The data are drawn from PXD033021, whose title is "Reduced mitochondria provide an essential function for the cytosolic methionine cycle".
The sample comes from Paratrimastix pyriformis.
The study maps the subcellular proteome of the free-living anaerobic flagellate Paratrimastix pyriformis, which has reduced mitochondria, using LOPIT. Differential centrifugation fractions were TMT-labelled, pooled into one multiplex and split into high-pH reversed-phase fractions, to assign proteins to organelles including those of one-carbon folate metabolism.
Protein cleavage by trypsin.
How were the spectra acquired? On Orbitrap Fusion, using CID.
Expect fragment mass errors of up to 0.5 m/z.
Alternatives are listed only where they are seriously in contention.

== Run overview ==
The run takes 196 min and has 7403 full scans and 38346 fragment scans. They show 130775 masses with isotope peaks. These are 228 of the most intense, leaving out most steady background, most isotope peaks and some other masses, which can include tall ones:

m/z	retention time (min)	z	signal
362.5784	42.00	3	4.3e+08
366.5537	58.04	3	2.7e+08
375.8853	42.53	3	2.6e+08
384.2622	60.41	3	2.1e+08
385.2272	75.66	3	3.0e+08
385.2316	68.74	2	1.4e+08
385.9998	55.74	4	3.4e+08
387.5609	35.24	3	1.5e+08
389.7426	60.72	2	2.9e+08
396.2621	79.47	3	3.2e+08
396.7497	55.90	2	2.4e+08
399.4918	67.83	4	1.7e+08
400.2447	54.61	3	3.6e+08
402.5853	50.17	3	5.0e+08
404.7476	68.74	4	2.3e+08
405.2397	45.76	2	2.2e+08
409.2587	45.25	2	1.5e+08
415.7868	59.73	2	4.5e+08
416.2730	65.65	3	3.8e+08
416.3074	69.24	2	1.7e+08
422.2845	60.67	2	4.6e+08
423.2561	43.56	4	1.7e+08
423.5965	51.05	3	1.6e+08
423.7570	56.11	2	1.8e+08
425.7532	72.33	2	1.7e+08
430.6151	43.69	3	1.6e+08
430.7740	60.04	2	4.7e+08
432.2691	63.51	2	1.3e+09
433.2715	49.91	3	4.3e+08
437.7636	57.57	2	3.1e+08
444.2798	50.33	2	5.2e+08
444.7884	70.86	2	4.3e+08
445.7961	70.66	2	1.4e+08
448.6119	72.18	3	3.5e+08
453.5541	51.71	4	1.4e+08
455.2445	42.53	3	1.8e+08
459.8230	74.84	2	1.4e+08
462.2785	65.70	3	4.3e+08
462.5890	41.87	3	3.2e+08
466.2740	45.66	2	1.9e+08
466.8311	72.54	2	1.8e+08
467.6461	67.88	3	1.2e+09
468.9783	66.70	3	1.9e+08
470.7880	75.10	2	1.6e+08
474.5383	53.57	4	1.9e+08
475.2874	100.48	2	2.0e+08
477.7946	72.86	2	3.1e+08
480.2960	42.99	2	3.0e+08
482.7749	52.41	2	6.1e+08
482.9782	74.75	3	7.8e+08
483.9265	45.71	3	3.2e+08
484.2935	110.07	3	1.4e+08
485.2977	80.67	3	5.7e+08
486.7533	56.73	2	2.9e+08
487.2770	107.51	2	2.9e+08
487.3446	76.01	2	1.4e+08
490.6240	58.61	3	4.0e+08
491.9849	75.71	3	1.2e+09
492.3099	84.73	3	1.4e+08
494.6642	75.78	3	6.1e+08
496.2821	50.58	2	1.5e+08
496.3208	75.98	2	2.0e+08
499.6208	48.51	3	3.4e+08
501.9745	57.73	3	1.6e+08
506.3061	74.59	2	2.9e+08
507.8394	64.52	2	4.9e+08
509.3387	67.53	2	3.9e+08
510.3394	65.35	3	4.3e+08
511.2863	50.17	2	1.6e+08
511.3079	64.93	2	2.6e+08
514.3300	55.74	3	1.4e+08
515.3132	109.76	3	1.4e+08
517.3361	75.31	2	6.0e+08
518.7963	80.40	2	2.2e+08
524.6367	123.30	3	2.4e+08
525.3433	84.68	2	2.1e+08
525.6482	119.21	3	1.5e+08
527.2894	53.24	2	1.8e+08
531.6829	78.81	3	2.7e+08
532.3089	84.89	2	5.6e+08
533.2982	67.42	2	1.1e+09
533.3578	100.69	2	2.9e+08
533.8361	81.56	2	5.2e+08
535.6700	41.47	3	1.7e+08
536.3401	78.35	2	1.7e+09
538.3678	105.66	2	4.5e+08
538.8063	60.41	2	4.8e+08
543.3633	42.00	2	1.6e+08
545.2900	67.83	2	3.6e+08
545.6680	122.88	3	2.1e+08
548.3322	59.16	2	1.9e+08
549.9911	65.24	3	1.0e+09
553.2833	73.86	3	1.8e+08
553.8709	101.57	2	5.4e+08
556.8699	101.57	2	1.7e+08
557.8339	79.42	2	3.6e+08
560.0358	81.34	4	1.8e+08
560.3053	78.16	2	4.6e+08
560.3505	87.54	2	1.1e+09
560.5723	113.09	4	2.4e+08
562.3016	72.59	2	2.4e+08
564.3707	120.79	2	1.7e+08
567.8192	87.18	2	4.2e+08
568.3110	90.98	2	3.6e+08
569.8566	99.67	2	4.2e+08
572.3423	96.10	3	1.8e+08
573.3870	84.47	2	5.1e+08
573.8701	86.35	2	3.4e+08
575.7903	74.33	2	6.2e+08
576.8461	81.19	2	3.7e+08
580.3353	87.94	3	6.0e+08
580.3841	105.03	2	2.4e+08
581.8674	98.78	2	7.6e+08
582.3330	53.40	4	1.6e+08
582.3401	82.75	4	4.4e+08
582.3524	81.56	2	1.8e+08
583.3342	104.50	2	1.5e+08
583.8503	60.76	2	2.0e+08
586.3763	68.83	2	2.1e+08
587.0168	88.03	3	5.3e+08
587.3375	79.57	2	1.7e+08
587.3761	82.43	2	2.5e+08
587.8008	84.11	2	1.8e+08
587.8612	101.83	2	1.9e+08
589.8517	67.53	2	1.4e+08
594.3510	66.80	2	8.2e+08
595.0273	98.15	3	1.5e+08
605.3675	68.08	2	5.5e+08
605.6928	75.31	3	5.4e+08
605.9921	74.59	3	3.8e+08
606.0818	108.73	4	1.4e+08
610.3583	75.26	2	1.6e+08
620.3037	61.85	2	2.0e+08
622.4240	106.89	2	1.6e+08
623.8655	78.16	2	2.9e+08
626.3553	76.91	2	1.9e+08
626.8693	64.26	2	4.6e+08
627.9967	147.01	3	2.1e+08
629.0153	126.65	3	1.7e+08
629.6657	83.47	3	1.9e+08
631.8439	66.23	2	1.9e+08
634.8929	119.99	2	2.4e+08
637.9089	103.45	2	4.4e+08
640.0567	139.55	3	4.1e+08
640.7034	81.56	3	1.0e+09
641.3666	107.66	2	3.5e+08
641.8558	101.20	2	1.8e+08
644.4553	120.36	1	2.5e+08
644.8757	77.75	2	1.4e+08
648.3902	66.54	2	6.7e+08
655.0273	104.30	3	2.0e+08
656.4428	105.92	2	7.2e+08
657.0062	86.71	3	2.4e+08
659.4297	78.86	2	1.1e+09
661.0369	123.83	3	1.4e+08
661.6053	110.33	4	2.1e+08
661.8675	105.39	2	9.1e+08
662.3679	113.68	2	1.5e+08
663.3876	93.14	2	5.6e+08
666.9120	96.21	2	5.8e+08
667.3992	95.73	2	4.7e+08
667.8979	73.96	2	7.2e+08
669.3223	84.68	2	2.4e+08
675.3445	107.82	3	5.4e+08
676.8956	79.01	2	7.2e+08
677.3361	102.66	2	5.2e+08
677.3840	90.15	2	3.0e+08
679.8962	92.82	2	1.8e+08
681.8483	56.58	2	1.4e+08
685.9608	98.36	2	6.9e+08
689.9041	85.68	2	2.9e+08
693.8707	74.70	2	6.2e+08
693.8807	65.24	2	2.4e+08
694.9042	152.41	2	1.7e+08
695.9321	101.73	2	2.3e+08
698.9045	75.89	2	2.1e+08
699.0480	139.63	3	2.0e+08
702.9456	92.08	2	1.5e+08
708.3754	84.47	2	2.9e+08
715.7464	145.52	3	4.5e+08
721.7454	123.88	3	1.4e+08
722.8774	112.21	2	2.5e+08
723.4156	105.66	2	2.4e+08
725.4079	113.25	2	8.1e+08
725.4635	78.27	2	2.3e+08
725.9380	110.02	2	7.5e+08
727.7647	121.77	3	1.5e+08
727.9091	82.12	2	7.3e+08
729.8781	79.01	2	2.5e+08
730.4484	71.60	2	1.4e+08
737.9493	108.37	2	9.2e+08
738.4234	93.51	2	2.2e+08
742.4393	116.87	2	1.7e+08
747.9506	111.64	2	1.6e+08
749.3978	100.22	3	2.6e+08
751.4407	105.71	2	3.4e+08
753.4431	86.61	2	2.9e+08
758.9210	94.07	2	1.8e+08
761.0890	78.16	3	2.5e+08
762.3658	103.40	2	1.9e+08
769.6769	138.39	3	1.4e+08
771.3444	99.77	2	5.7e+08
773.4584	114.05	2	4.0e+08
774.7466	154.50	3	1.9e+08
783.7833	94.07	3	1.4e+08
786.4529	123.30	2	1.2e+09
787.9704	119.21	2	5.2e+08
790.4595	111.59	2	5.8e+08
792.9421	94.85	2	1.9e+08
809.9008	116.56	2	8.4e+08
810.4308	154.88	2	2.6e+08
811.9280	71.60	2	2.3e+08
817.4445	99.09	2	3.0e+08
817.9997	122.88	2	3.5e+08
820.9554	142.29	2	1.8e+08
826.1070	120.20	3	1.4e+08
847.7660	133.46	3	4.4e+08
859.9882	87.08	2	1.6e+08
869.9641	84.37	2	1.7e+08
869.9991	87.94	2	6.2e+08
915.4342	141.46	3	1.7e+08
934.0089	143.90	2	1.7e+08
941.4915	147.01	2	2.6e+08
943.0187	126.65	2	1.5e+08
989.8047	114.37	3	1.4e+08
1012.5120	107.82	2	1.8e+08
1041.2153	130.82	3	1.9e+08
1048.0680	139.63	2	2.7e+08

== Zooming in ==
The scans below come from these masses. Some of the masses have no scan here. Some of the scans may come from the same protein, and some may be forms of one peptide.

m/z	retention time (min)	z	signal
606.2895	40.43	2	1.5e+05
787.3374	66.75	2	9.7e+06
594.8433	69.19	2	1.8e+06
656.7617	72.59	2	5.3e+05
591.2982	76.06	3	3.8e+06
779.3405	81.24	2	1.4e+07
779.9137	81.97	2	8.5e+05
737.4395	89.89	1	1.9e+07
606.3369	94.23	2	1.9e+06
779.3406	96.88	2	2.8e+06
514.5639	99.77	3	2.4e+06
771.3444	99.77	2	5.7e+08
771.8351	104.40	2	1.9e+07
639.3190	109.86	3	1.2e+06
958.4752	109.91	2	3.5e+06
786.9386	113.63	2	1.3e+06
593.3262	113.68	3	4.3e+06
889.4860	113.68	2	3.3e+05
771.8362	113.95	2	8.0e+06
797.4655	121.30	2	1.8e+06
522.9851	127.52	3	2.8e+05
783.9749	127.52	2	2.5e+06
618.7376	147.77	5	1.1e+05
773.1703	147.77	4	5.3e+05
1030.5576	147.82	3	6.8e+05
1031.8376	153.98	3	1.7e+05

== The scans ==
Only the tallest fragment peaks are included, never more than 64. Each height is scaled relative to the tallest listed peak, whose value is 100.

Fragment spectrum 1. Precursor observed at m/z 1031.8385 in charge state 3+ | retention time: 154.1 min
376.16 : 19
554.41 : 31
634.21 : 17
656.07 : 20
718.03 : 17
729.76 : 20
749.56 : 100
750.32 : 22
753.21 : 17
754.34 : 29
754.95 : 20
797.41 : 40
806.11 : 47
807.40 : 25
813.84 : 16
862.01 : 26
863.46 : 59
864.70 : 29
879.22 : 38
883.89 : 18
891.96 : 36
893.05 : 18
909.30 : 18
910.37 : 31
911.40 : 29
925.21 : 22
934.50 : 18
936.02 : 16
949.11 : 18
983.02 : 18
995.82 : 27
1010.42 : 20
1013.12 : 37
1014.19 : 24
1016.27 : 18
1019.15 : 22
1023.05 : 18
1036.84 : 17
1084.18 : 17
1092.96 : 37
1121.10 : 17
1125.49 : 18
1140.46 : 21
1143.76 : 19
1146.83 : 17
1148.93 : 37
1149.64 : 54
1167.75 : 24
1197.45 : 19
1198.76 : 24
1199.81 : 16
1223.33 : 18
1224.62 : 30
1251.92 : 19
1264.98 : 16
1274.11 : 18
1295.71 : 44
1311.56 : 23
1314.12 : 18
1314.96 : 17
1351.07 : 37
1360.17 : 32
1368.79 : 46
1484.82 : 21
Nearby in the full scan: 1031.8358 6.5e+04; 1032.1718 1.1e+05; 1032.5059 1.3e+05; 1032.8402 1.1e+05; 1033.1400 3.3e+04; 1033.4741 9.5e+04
Sequence: (tmt)-TYMHFESVSDALDGLC(cam)QLYEEK(tmt), probability 99%
Peak identities: y1 (376.16); y3 (634.21); b11(2+) (749.56); y4 (797.41); b12(2+) (806.11); b13(2+) (863.46); y13(2+) or b14(2+) (891.96); b5 (909.30); y5 (910.37); y17(2+) or b17(2+) (1092.96); b7 (1125.49); b18(2+) (1148.93); y7 (1198.76); y7+i (1199.81); b8 (1224.62); b9 or y8 (1311.56); y9 (1368.79)

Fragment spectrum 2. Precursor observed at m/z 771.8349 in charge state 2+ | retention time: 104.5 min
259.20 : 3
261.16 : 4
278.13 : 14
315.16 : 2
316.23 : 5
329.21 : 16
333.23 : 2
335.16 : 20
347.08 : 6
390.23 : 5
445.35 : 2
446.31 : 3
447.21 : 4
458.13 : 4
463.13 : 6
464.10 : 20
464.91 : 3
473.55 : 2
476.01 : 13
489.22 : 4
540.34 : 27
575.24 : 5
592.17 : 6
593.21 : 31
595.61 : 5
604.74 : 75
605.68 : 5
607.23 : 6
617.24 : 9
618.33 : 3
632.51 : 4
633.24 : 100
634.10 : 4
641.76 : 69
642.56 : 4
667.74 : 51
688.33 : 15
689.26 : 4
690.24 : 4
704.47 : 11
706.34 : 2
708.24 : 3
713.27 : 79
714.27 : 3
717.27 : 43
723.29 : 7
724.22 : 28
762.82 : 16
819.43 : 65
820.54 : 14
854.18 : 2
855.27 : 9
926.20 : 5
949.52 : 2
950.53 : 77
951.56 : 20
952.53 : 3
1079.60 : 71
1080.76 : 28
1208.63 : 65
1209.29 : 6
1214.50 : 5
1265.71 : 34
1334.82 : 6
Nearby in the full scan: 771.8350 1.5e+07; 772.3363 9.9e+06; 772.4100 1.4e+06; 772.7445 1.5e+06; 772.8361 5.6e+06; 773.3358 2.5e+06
Sequence: (tmt)-VC(cam)QAMMEQ(deam)GC(cam)V, probability 99%
Peak identities: y2 (278.13); b1 (329.21); y3 (335.16); y4-H2O (446.31); y4-NH3 (447.21); y4 (464.10); y4+i (464.91); b2 (489.22); y5-H2O (575.24); y5 (593.21); b3 (617.24); b3+i (618.33); b4 (688.33); b4+i (689.26); y6-H2O (706.34); y6 (724.22); prec-H2O(2+) (762.82); b5 (819.43); b5+i (820.54); y7 (855.27); b6 (950.53); b6+i (951.56); b7 (1079.60); b7+i (1080.76); b8 (1208.63); y10 (1214.50); b9 (1265.71)

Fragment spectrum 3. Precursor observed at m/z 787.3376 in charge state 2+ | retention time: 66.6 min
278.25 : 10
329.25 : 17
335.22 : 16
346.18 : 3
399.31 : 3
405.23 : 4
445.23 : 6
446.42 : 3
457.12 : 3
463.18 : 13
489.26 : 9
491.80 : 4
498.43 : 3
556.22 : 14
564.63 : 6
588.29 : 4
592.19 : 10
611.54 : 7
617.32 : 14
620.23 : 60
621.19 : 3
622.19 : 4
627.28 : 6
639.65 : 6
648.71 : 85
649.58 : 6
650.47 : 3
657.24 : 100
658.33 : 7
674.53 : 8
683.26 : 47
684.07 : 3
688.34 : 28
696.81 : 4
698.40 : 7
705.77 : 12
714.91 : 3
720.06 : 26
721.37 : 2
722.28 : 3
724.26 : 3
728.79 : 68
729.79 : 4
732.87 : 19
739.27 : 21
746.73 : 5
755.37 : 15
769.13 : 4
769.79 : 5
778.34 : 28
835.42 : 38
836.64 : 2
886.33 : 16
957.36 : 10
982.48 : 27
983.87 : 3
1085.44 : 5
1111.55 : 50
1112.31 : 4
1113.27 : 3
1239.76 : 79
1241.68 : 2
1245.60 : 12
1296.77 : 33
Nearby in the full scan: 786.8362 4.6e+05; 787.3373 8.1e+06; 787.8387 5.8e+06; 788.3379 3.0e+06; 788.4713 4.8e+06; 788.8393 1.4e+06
Compared with scan 2, this peptide measures about 31.01 Da heavier. Shared peaks include scan 2's b1, b2, b3, b4, y2 and y3. Shifted by that mass: scan 2's b8 to 1239.76, b9 to 1296.77, y7 to 886.33, y10 to 1245.60.
Sequence: (tmt)-VC(cam)QAM(ox)M(ox)EQGC(cam)V, probability 99%
Peak identities: y2 (278.25); b1 (329.25); y3 (335.22); y4-H2O (445.23); y4 (463.18); b2 (489.26); y5 (592.19); b3 (617.32); b4 (688.34); y6-H2O (721.37); y6-NH3 (722.28); y6 (739.27); prec-H2O(2+) (778.34); b5 (835.42); y7 (886.33); y8 (957.36); b6 (982.48); y9 (1085.44); b7 (1111.55); b8 (1239.76); y10 (1245.60); b9 (1296.77)

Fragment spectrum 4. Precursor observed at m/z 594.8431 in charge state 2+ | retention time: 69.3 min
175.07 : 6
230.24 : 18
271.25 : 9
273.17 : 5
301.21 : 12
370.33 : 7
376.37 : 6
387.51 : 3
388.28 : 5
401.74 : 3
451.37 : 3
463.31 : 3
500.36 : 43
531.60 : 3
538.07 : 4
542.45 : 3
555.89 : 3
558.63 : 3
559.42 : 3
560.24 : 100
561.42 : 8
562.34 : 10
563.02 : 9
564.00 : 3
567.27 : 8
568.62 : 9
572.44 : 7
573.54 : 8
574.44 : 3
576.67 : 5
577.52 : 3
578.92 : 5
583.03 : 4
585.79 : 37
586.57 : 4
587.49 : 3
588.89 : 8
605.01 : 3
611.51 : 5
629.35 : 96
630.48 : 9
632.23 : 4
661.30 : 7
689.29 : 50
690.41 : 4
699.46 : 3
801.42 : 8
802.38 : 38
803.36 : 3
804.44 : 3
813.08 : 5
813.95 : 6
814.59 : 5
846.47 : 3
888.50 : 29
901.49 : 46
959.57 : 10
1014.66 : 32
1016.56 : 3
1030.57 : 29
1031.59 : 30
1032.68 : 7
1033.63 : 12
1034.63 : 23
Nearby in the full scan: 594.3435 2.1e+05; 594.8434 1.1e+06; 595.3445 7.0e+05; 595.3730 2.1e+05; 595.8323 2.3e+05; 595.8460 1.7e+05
Sequence: (tmt)-ASGDEIVIR, probability 99%
Peak identities: y1 (175.07); y2-NH3 (271.25); a1 (273.17); b1 (301.21); b2 (388.28); y4 (500.36); b4 (560.24); b4+i (561.42); prec-H2O(2+) (585.79); y5 (629.35); y5+i (630.48); a5 (661.30); b5 (689.29); b5+i (690.41); y7 (801.42); b6 (802.38); b6+i (803.36); y8 (888.50); b7 (901.49); b8 (1014.66)

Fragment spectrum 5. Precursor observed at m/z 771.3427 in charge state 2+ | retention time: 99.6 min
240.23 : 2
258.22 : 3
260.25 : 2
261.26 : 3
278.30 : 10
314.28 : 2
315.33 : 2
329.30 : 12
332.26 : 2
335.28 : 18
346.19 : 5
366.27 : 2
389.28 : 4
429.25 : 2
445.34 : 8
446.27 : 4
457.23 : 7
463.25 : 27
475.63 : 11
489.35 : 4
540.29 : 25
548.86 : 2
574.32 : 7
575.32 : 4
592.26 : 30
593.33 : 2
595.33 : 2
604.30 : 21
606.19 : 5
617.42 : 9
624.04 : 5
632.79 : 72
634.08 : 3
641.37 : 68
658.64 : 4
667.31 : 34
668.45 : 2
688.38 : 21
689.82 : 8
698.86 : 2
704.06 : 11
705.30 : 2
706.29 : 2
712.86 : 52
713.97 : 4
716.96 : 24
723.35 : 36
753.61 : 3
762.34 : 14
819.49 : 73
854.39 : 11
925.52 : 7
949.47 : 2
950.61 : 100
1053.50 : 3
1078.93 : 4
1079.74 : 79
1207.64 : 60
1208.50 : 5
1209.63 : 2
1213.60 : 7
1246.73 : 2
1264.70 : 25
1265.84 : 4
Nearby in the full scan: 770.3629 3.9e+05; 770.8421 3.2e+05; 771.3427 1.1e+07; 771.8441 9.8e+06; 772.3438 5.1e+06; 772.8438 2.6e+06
Relative to scan 2, the neutral mass is about 0.98 Da lighter. Recurring here: scan 2's b2, b3, b4, b5, b6, b7, y2 and y3.
Sequence: (tmt)-VC(cam)QAMMEQGC(cam)V, probability 99%
Peak identities: y2-H2O (260.25); y2 (278.30); b1 (329.30); y3 (335.28); y4-H2O (445.34); y4 (463.25); b2 (489.35); y5-H2O (574.32); y5 (592.26); y5+i (593.33); b3 (617.42); b4 (688.38); y6-NH3 (706.29); y6 (723.35); prec-H2O(2+) (762.34); b5 (819.49); y7 (854.39); y8 (925.52); b6 (950.61); y9 (1053.50); b7 (1079.74); b8 (1207.64); b8+i (1208.50); y10 (1213.60); b9-H2O (1246.73); b9 (1264.70); b9+i (1265.84)

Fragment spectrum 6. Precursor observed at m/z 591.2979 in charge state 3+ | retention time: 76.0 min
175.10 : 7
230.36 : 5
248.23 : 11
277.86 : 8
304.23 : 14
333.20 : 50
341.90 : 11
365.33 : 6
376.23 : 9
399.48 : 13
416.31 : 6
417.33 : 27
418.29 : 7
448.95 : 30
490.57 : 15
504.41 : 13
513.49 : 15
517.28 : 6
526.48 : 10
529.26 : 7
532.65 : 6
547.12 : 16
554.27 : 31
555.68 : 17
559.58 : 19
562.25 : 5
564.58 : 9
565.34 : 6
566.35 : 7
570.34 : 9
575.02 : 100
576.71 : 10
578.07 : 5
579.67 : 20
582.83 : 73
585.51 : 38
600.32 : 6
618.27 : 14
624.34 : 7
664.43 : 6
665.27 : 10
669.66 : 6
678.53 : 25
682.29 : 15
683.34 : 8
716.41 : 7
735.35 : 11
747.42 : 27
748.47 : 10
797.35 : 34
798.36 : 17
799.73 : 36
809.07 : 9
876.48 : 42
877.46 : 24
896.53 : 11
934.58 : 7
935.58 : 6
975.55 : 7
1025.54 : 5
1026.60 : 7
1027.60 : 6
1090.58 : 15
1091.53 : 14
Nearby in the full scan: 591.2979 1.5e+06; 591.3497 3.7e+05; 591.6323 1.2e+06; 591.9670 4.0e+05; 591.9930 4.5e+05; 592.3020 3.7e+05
Sequence: (tmt)-WTTEEVDQHLQ(deam)R, probability 98%
Peak identities: y1 (175.10); y4(2+) (277.86); y2 (304.23); y5(2+) (341.90); y6(2+) (399.48); b1 (416.31); y3 (417.33); y3+i (418.29); y7(2+) (448.95); y8-H2O(2+) (504.41); y8(2+) (513.49); b2 (517.28); y4 (554.27); y9(2+) (578.07); prec-H2O(3+) (585.51); b3-H2O (600.32); b3 (618.27); y5-H2O (664.43); y5-NH3 (665.27); b9(2+) (678.53); y5 (682.29); y5+i (683.34); b10(2+) (735.35); b4 (747.42); b4+i (748.47); y6 (797.35); y6+i (798.36); b11(2+) (799.73); b5 (876.48); b5+i (877.46); y7 (896.53); b6 (975.55); y8 (1025.54); b7 (1090.58)

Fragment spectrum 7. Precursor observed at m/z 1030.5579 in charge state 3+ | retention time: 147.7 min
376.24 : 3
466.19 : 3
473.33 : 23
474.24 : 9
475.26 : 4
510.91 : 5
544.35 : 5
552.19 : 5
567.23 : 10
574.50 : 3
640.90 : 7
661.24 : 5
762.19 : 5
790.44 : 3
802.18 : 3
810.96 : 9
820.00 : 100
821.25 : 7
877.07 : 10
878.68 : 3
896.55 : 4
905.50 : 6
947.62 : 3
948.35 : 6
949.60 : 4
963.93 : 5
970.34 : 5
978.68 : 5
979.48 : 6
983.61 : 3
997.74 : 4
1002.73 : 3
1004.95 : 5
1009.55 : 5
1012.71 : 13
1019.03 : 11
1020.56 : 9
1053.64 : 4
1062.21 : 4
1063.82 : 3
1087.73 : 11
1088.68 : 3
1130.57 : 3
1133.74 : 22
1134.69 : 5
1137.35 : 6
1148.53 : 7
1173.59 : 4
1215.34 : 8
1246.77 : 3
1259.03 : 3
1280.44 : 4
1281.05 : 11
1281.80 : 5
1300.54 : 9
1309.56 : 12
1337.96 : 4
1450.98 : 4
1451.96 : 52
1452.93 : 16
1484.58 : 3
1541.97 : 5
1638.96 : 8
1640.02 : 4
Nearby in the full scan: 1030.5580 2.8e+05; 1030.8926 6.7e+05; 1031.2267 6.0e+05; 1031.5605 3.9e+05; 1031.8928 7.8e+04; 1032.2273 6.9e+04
Sequence: (tmt)-LIFSSTAAIFGNPPNDQPISESTPK(tmt), probability 99%
Peak identities: y1 (376.24); y2 (473.33); y2+i (474.24); y8(2+) (544.35); y3 (574.50); y5 (790.44); y13-H2O(2+) (810.96); y13(2+) (820.00); y14(2+) (877.07); b6 (878.68); y15(2+) (905.50); b7 (949.60); b8 (1020.56); y8 (1087.73); y8+i (1088.68); b9 (1133.74); b9+i (1134.69); b21(2+) (1215.34); b10 (1281.05); b23-H2O(2+) (1300.54); b23(2+) (1309.56); b11 (1337.96); b12 (1451.96); b12+i (1452.93); y12 (1541.97); y13 (1638.96); y13+i (1640.02)

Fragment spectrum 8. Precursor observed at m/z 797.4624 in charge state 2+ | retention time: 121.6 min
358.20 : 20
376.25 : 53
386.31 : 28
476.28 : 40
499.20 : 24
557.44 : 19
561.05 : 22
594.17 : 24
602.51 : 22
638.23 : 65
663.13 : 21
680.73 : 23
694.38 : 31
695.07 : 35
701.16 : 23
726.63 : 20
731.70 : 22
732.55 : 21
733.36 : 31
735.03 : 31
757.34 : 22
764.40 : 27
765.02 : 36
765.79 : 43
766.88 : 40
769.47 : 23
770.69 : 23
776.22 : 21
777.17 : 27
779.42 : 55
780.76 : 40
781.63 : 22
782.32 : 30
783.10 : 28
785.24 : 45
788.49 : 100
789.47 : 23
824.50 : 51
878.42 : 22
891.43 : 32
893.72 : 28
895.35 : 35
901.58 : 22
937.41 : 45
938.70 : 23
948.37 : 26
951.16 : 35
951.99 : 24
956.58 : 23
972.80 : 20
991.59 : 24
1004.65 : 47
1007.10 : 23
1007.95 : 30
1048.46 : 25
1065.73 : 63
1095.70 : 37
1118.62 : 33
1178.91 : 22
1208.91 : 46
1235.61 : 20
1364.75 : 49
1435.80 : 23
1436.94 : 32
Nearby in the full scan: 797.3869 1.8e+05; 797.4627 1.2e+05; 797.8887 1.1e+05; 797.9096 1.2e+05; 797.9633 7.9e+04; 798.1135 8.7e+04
Sequence: (tmt)-GVLFSSALQLSSR, probability 70% / something else, probability 30%
Peak identities: a2 (358.20); b2 (386.31); b3 (499.20); b5 (733.36); prec-H2O(2+) (788.49); b7 (891.43); y9 (948.37); b8 (1004.65); y10 (1095.70); y11 (1208.91)

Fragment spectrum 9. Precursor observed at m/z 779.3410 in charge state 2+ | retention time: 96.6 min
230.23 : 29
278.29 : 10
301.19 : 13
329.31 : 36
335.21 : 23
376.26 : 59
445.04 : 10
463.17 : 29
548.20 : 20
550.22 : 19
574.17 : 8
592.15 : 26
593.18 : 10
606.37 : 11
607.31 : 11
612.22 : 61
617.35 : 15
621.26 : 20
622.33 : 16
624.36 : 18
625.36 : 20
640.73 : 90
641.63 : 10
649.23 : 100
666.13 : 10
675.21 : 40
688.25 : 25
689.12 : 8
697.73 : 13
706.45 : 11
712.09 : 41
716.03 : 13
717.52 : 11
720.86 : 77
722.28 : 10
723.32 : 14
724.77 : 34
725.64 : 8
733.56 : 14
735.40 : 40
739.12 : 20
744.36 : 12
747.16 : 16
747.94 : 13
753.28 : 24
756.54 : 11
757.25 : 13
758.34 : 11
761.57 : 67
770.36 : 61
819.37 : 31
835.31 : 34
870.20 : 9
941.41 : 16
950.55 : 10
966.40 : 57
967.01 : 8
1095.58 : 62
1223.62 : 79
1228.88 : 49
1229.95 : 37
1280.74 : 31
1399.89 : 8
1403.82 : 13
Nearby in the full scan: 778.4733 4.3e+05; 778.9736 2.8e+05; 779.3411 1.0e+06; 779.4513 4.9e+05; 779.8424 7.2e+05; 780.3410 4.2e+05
Against scan 3, the neutral mass is about 15.99 Da lighter. The peaks in common include scan 3's b1, b3, b4, b5, y2, y3, y4 and y5. Moved by the same mass: scan 3's b6 to 966.40, b7 to 1095.58, b8 to 1223.62, b9 to 1280.74, y6 to 723.32.
Sequence: (tmt)-VC(cam)QAM(ox)MEQGC(cam)V, probability 55% / (tmt)-VC(cam)QAMM(ox)EQGC(cam)V, probability 40%
Peak identities under the best match: y2 (278.29); a1 (301.19); b1 (329.31); y3 (335.21); y4-H2O (445.04); y4 (463.17); y5-H2O (574.17); y5 (592.15); y5+i (593.18); b3 (617.35); b4 (688.25); b4+i (689.12); y6 (723.32); prec-H2O(2+) (770.36); b5 (835.31); y7 (870.20); y8 (941.41); b6 (966.40); b7 (1095.58); b8 (1223.62); b9 (1280.74)

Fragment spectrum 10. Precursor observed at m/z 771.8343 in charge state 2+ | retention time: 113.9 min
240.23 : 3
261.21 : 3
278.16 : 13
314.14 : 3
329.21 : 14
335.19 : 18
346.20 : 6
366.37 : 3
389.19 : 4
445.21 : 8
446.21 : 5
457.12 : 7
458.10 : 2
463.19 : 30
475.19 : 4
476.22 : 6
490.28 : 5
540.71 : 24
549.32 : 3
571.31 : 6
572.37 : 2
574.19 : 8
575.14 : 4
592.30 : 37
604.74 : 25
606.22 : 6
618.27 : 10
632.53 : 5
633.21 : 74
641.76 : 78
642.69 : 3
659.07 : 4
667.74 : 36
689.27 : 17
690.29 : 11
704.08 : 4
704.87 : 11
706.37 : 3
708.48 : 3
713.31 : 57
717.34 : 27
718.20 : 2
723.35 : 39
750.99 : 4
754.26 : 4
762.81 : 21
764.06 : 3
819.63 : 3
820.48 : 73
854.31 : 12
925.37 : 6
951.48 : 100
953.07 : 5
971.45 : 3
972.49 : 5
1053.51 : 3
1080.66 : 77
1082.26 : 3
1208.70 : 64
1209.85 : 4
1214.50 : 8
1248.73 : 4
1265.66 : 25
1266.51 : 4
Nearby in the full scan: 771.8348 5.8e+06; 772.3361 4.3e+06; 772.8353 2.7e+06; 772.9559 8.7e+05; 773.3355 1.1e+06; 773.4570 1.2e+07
The same precursor as scan 2, but 9 min later. A modification may sit on another residue here, which would move the fragments between the two sites. Recurring here: scan 2's b1, b8, b9, y2, y3 and y10.
Sequence: (tmt)-VC(cam)Q(deam)AMMEQGC(cam)V, probability 98%
Peak identities: y2 (278.16); b1 (329.21); y3 (335.19); y4-H2O (445.21); y4 (463.19); y5-H2O (574.19); y5-H2O+i (575.14); y5 (592.30); b3 (618.27); b4 (689.27); y6-NH3 (706.37); y6 (723.35); prec-H2O(2+) (762.81); b5 (820.48); y7 (854.31); y8 (925.37); b6 (951.48); b7 (1080.66); b8 (1208.70); b8+i (1209.85); y10 (1214.50); b9 (1265.66); b9+i (1266.51)

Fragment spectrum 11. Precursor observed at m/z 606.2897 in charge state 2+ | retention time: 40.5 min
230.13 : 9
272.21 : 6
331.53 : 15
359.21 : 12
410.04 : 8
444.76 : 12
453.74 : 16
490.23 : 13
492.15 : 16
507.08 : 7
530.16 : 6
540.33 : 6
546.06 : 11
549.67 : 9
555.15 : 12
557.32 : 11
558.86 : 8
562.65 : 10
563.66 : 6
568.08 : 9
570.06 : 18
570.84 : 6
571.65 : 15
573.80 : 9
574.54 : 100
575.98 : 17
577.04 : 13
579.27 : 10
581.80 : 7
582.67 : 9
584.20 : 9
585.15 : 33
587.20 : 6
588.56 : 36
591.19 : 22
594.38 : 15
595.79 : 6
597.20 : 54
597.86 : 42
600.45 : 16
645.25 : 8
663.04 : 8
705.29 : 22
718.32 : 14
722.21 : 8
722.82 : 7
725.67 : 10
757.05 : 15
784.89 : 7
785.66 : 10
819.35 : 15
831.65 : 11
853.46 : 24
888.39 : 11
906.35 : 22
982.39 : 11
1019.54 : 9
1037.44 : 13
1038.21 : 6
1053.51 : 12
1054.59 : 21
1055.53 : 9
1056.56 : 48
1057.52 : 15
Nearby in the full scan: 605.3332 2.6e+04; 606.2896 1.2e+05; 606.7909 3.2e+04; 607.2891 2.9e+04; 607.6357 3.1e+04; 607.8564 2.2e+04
Sequence: (tmt)-EMSQNSMR, probability 99%
Peak identities: b1 (359.21); b2 (490.23); y4 (507.08); prec-H2O(2+) (597.20); b4 (705.29); y6 (722.21); b5 (819.35); y7 (853.46); b6-H2O (888.39); b6 (906.35); b7 (1037.44)

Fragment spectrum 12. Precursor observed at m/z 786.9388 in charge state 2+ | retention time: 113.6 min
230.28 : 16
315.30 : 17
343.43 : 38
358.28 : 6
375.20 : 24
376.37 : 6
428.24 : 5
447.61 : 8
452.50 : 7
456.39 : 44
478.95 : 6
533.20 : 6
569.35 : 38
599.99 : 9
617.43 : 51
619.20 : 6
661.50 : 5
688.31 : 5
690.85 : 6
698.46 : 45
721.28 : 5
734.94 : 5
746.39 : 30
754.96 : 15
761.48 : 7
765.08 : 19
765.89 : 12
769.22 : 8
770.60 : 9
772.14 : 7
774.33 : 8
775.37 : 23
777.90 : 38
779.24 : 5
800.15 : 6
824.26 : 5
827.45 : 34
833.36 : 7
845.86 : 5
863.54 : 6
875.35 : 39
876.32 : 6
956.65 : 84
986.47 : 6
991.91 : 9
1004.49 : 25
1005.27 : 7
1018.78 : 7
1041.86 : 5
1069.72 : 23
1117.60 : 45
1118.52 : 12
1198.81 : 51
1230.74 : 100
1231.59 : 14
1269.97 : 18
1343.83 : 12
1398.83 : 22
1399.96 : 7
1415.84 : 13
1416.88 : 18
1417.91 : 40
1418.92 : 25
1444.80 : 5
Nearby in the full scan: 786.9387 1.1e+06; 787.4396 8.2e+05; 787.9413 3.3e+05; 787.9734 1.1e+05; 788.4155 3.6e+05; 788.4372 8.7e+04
Sequence: (tmt)-IILEEELEAER, probability 99%
Peak identities: a1 (315.30); b1 (343.43); y3-NH3 (358.28); y3 (375.20); y3+i (376.37); a2 (428.24); b2 (456.39); b3 (569.35); y5 (617.43); b4 (698.46); y6 (746.39); prec-H2O(2+) (777.90); b5 (827.45); y7 (875.35); y7+i (876.32); b6 (956.65); y8-H2O (986.47); y8 (1004.49); b7 (1069.72); y9 (1117.60); y9+i (1118.52); b8 (1198.81); y10 (1230.74); y10+i (1231.59); b9 (1269.97); b10 (1398.83); b10+i (1399.96)

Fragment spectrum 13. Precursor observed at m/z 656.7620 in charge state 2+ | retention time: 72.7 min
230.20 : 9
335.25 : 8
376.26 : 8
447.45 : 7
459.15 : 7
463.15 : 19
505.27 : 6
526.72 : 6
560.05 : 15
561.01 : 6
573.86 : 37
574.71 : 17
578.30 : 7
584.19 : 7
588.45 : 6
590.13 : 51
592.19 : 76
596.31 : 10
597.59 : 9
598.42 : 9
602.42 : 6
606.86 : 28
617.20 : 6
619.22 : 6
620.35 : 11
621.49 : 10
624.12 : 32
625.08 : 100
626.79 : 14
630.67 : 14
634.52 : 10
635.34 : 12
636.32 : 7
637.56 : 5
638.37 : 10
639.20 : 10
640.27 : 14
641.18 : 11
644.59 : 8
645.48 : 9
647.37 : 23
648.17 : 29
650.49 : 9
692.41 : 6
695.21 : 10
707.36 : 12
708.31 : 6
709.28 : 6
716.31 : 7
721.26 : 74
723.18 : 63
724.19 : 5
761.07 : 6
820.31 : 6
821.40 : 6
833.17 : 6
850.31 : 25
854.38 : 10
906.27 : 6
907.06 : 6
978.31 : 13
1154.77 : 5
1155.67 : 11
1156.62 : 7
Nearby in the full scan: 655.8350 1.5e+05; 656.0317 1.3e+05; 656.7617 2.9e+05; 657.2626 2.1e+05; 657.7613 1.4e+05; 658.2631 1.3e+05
Relative to scan 5, this peptide measures about 229.16 Da lighter. Shared peaks include scan 5's y4, y5, y6 and y7. Shifted by that mass: scan 5's b4 to 459.15, b5 to 590.13, b6 to 721.26, b7 to 850.31, b8 to 978.31.
Sequence: VC(cam)QAMMEQGC(cam)V, probability 99%
Peak identities: b4 (459.15); y4 (463.15); b5 (590.13); y5 (592.19); b6 (721.26); y6 (723.18); y6+i (724.19); b7-NH3 (833.17); b7 (850.31); y7 (854.38); b8 (978.31)

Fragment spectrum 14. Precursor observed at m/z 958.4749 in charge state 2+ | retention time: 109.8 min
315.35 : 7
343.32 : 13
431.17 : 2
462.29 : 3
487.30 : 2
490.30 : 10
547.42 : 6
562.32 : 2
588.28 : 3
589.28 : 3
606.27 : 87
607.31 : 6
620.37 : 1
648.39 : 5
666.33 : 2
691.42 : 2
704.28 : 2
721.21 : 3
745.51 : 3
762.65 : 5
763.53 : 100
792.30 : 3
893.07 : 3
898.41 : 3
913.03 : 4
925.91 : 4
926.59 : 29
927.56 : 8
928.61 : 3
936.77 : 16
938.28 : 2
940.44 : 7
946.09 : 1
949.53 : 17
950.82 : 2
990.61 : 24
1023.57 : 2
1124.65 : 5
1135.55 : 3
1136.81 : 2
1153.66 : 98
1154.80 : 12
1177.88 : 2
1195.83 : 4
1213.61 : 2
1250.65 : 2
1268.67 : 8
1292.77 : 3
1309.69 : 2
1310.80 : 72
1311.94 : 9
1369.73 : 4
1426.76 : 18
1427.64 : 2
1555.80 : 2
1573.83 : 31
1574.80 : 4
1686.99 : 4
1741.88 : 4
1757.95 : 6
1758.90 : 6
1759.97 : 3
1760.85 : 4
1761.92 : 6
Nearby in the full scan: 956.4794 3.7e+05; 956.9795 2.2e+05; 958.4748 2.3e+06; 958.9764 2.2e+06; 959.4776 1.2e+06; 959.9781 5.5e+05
Sequence: (tmt)-IFGTDYPTADGTC(cam)IR, probability 99%
Peak identities: a1 (315.35); b1 (343.32); a2 (462.29); b2 (490.30); b3 (547.42); y5 (606.27); y5+i (607.31); b4 (648.39); b5-H2O (745.51); b5 (763.53); b6 (926.59); b6+i (927.56); prec-H2O(2+) (949.53); y9 (990.61); b7 (1023.57); b8 (1124.65); y10-H2O (1135.55); y10 (1153.66); y10+i (1154.80); b9 (1195.83); y11-H2O (1250.65); y11 (1268.67); b10-H2O (1292.77); b10 (1310.80); b10+i (1311.94); y12 (1369.73); y13 (1426.76); y13+i (1427.64); y14-H2O (1555.80); y14 (1573.83); y14+i (1574.80); b14 (1741.88)

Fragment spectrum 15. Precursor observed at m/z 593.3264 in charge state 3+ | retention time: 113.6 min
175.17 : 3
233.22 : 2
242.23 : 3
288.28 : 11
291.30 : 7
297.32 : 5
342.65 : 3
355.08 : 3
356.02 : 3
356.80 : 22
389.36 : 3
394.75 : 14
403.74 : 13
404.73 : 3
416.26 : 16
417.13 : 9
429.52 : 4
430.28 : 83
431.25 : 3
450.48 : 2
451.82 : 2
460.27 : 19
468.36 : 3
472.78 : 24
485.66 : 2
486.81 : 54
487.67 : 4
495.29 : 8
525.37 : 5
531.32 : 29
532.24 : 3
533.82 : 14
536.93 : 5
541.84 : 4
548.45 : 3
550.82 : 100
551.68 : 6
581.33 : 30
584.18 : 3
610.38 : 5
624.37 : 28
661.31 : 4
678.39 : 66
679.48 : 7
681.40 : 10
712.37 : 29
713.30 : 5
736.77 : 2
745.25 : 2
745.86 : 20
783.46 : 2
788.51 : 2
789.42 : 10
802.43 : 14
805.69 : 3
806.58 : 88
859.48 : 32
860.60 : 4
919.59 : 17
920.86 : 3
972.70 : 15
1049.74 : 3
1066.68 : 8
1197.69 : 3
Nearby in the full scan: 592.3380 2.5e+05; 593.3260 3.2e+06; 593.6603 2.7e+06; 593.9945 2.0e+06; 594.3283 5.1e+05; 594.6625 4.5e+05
Sequence: (tmt)-HTLMFIQFNELR, probability 99%
Peak identities: y1 (175.17); y2 (288.28); b3(2+) (291.30); b4(2+) (356.80); y6-H2O(2+) (394.75); y6(2+) (403.74); b5(2+) (430.28); y7(2+) (460.27); b2 (468.36); b6(2+) (486.81); y4 (531.32); y4+i (532.24); y8(2+) (533.82); b7(2+) (550.82); b3 (581.33); b8(2+) (624.37); y5 (678.39); y5+i (679.48); b9(2+) (681.40); b4 (712.37); b4+i (713.30); b10(2+) (745.86); y6-NH3 (789.42); b11(2+) (802.43); y6 (806.58); b5 (859.48); b5+i (860.60); y7 (919.59); b6 (972.70); y8 (1066.68); y9 (1197.69)

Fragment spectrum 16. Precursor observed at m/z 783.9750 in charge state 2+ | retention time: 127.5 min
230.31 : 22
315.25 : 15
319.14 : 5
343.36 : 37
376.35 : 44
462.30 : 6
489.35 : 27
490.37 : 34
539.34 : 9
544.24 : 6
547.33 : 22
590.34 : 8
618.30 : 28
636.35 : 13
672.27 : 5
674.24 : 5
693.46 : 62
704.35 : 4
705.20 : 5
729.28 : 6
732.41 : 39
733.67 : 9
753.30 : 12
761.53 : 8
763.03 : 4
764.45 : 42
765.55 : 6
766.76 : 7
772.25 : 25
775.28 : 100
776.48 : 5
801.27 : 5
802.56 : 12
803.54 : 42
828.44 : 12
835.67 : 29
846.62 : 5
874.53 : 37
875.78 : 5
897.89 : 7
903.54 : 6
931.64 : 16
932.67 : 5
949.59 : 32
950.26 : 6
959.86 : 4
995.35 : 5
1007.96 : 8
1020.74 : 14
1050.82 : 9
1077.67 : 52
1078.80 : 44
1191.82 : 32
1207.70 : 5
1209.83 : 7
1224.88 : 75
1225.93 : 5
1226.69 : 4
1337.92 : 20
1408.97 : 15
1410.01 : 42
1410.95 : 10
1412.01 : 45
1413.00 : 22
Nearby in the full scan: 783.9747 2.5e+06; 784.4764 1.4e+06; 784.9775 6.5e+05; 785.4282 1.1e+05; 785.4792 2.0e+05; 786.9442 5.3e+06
Sequence: (tmt)-LFGANAAGFLK(tmt), probability 99%
Peak identities: a1 (315.25); b1 (343.36); y1 (376.35); a2 (462.30); y2 (489.35); b2 (490.37); y9(2+) (539.34); b3 (547.33); a4 (590.34); b4 (618.30); y3 (636.35); y4 (693.46); b5 (732.41); y5 (764.45); y5+i (765.55); prec-H2O(2+) (775.28); b6 (803.54); y6 (835.67); a7 (846.62); b7 (874.53); a8 (903.54); b8 (931.64); y7 (949.59); y8 (1020.74); y9 (1077.67); y9+i (1078.80); b10 (1191.82); y10-NH3 (1207.70); y10 (1224.88); y10+i (1225.93)

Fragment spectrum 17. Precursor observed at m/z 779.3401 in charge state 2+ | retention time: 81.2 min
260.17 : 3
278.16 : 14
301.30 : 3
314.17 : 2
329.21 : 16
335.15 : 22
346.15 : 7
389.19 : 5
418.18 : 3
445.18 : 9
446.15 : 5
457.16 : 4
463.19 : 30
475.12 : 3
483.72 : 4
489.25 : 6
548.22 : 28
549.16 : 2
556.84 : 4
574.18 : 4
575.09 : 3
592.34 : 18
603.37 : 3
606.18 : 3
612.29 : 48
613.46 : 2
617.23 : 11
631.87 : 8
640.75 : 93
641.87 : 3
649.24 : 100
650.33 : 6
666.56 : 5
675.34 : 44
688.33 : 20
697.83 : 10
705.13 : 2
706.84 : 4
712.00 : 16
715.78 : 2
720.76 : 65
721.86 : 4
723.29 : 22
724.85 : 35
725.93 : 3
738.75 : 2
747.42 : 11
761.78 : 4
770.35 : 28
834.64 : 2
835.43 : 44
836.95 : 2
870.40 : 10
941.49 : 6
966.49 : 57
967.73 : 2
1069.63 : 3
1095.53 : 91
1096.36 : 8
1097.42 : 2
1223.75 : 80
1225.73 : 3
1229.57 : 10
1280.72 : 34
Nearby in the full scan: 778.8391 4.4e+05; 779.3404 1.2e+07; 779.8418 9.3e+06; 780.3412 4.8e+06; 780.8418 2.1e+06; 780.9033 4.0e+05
Against scan 3, the neutral mass is about 15.99 Da lighter. Recurring here: scan 3's b2, b3, b4, b5, y2, y3, y4 and y5. Shifted by that mass: scan 3's b6 to 966.49, b7 to 1095.53, b8 to 1223.75, b9 to 1280.72, y6 to 723.29.
Sequence: (tmt)-VC(cam)QAM(ox)MEQGC(cam)V, probability 99%
Peak identities: y2-H2O (260.17); y2 (278.16); a1 (301.30); b1 (329.21); y3 (335.15); y4-H2O (445.18); y4 (463.19); b2 (489.25); y5-H2O (574.18); y5 (592.34); b3 (617.23); b4 (688.33); y6 (723.29); prec-H2O(2+) (770.35); b5 (835.43); y7 (870.40); y8 (941.49); b6 (966.49); b7 (1095.53); b7+i (1096.36); b8 (1223.75); y10 (1229.57); b9 (1280.72)

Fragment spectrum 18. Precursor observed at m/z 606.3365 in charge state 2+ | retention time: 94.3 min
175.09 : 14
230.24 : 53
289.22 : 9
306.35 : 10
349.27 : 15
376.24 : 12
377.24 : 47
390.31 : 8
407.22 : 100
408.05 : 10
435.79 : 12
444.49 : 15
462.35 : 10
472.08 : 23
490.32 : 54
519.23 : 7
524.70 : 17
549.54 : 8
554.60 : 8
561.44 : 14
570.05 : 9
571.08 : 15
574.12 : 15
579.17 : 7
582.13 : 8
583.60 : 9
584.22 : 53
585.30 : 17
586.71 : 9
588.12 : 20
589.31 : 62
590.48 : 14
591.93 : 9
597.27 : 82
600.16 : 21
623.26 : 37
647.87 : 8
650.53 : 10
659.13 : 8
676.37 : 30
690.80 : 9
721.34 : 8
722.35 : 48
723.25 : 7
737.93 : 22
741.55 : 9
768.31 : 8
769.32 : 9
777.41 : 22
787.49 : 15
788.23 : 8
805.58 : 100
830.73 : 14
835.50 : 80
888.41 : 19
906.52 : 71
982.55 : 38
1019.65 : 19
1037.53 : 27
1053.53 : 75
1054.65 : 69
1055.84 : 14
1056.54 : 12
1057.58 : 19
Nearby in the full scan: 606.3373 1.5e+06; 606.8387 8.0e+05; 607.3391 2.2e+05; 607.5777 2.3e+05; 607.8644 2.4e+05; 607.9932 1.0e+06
Sequence: (tmt)-FLVSETMR, probability 99%
Peak identities: y1 (175.09); a1 (349.27); b1 (377.24); y3-NH3 (390.31); y3 (407.22); y3+i (408.05); a2 (462.35); b2 (490.32); y4-NH3 (519.23); a3 (561.44); b3 (589.31); b3+i (590.48); prec-H2O(2+) (597.27); y5 (623.26); b4 (676.37); y6 (722.35); y6+i (723.25); b5-H2O (787.49); b5 (805.58); y7 (835.50); b6-H2O (888.41); b6 (906.52); b7 (1037.53)

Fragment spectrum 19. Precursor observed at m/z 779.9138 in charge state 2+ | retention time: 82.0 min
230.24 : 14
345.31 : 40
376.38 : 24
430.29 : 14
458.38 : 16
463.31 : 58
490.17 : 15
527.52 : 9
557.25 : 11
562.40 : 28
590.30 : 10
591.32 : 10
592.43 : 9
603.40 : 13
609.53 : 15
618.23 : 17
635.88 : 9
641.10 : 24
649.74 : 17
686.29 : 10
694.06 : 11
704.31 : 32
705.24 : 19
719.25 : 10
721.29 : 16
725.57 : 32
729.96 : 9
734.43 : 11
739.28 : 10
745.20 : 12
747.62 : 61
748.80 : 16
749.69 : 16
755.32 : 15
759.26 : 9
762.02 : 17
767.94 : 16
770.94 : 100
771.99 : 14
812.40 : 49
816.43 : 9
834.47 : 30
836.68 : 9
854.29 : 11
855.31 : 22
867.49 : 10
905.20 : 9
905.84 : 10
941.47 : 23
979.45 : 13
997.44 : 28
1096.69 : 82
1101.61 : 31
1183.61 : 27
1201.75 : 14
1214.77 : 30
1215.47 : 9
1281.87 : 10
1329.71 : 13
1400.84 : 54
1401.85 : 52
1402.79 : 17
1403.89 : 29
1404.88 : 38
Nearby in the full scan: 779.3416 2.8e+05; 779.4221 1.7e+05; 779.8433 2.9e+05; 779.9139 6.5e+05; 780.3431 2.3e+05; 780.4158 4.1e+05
Sequence: (tmt)-DLC(cam)ESYVSK(tmt), probability 99%
Peak identities: b1 (345.31); y1 (376.38); a2 (430.29); b2 (458.38); y2 (463.31); y3 (562.40); a3 (590.30); b3 (618.23); y4 (725.57); b4 (747.62); b4+i (748.80); prec-H2O(2+) (770.94); y5 (812.40); b5-H2O (816.43); b5 (834.47); y6 (941.47); b6-H2O (979.45); b6 (997.44); b7 (1096.69); y7 (1101.61); b8 (1183.61); y8 (1214.77)

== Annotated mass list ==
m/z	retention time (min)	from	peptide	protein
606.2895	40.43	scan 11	(tmt)-EMSQNSMR	Glutamate dehydrogenase (A0ABQ8UHX7)
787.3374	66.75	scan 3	(tmt)-VC(cam)QAM(ox)M(ox)EQGC(cam)V	Glutamate dehydrogenase (A0ABQ8UHX7)
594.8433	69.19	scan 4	(tmt)-ASGDEIVIR	alpha-1,3-mannosyl-glycoprotein 2-beta-N-acetylglucosaminyltransferase (A0ABQ8U8I5)
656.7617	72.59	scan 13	VC(cam)QAMMEQGC(cam)V	Glutamate dehydrogenase (A0ABQ8UHX7)
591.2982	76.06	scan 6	(tmt)-WTTEEVDQHLQ(deam)R	Glutamate dehydrogenase (A0ABQ8UHX7)
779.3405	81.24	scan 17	(tmt)-VC(cam)QAM(ox)MEQGC(cam)V	Glutamate dehydrogenase (A0ABQ8UHX7)
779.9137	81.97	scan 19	(tmt)-DLC(cam)ESYVSK(tmt)	alpha-1,3-mannosyl-glycoprotein 2-beta-N-acetylglucosaminyltransferase (A0ABQ8U8I5)
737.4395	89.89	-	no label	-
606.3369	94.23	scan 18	(tmt)-FLVSETMR	UDP-glucose 4-epimerase (A0ABQ8UY48)
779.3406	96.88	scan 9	(tmt)-VC(cam)QAM(ox)MEQGC(cam)V (site uncertain)	Glutamate dehydrogenase (A0ABQ8UHX7)
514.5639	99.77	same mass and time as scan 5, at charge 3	(tmt)-VC(cam)QAMMEQGC(cam)V	Glutamate dehydrogenase (A0ABQ8UHX7)
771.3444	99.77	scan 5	(tmt)-VC(cam)QAMMEQGC(cam)V	Glutamate dehydrogenase (A0ABQ8UHX7)
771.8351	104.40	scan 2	(tmt)-VC(cam)QAMMEQ(deam)GC(cam)V	Glutamate dehydrogenase (A0ABQ8UHX7)
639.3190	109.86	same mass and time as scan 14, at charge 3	(tmt)-IFGTDYPTADGTC(cam)IR	UDP-glucose 4-epimerase (A0ABQ8UY48)
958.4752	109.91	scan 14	(tmt)-IFGTDYPTADGTC(cam)IR	UDP-glucose 4-epimerase (A0ABQ8UY48)
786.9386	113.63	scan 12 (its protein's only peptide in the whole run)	(tmt)-IILEEELEAER	FF domain-containing protein (A0ABQ8UIQ2) (rests on one peptide)
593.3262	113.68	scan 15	(tmt)-HTLMFIQFNELR	Enhancer of rudimentary (A0ABQ8URT9)
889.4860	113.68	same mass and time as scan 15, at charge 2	(tmt)-HTLMFIQFNELR	Enhancer of rudimentary (A0ABQ8URT9)
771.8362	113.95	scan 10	(tmt)-VC(cam)Q(deam)AMMEQGC(cam)V	Glutamate dehydrogenase (A0ABQ8UHX7)
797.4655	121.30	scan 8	(tmt)-GVLFSSALQLSSR (uncertain)	UDP-glucose 4-epimerase (A0ABQ8UY48), if the peptide is right
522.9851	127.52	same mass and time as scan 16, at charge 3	(tmt)-LFGANAAGFLK(tmt)	Glutamate dehydrogenase (A0ABQ8UHX7)
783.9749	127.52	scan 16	(tmt)-LFGANAAGFLK(tmt)	Glutamate dehydrogenase (A0ABQ8UHX7)
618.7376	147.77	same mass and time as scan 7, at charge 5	(tmt)-LIFSSTAAIFGNPPNDQPISESTPK(tmt)	UDP-glucose 4-epimerase (A0ABQ8UY48)
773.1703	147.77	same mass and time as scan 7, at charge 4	(tmt)-LIFSSTAAIFGNPPNDQPISESTPK(tmt)	UDP-glucose 4-epimerase (A0ABQ8UY48)
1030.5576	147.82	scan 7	(tmt)-LIFSSTAAIFGNPPNDQPISESTPK(tmt)	UDP-glucose 4-epimerase (A0ABQ8UY48)
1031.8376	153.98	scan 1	(tmt)-TYMHFESVSDALDGLC(cam)QLYEEK(tmt)	Enhancer of rudimentary (A0ABQ8URT9)

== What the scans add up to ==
- Scans 1 and 15: 2 peptides of Enhancer of rudimentary (PAPYR_3460, A0ABQ8URT9). These scans cover residues 13-24 and 28-49 of its 117 residues.
- Scans 2, 3, 5, 6, 9, 10, 11, 13, 16 and 17: 4 peptides of Glutamate dehydrogenase (PAPYR_6291, A0ABQ8UHX7). These scans cover residues 382-389, 392-403 and 426-447 of its 447 residues.
- Scans 4 and 19: 2 peptides of alpha-1,3-mannosyl-glycoprotein 2-beta-N-acetylglucosaminyltransferase (PAPYR_10474, A0ABQ8U8I5). These scans cover residues 41-49 and 262-270 of its 499 residues.
- Scans 7, 14 and 18: 3 peptides of UDP-glucose 4-epimerase (PAPYR_701, A0ABQ8UY48). These scans cover residues 60-67, 686-710 and 782-796 of its 932 residues. Scan 8 may belong here too.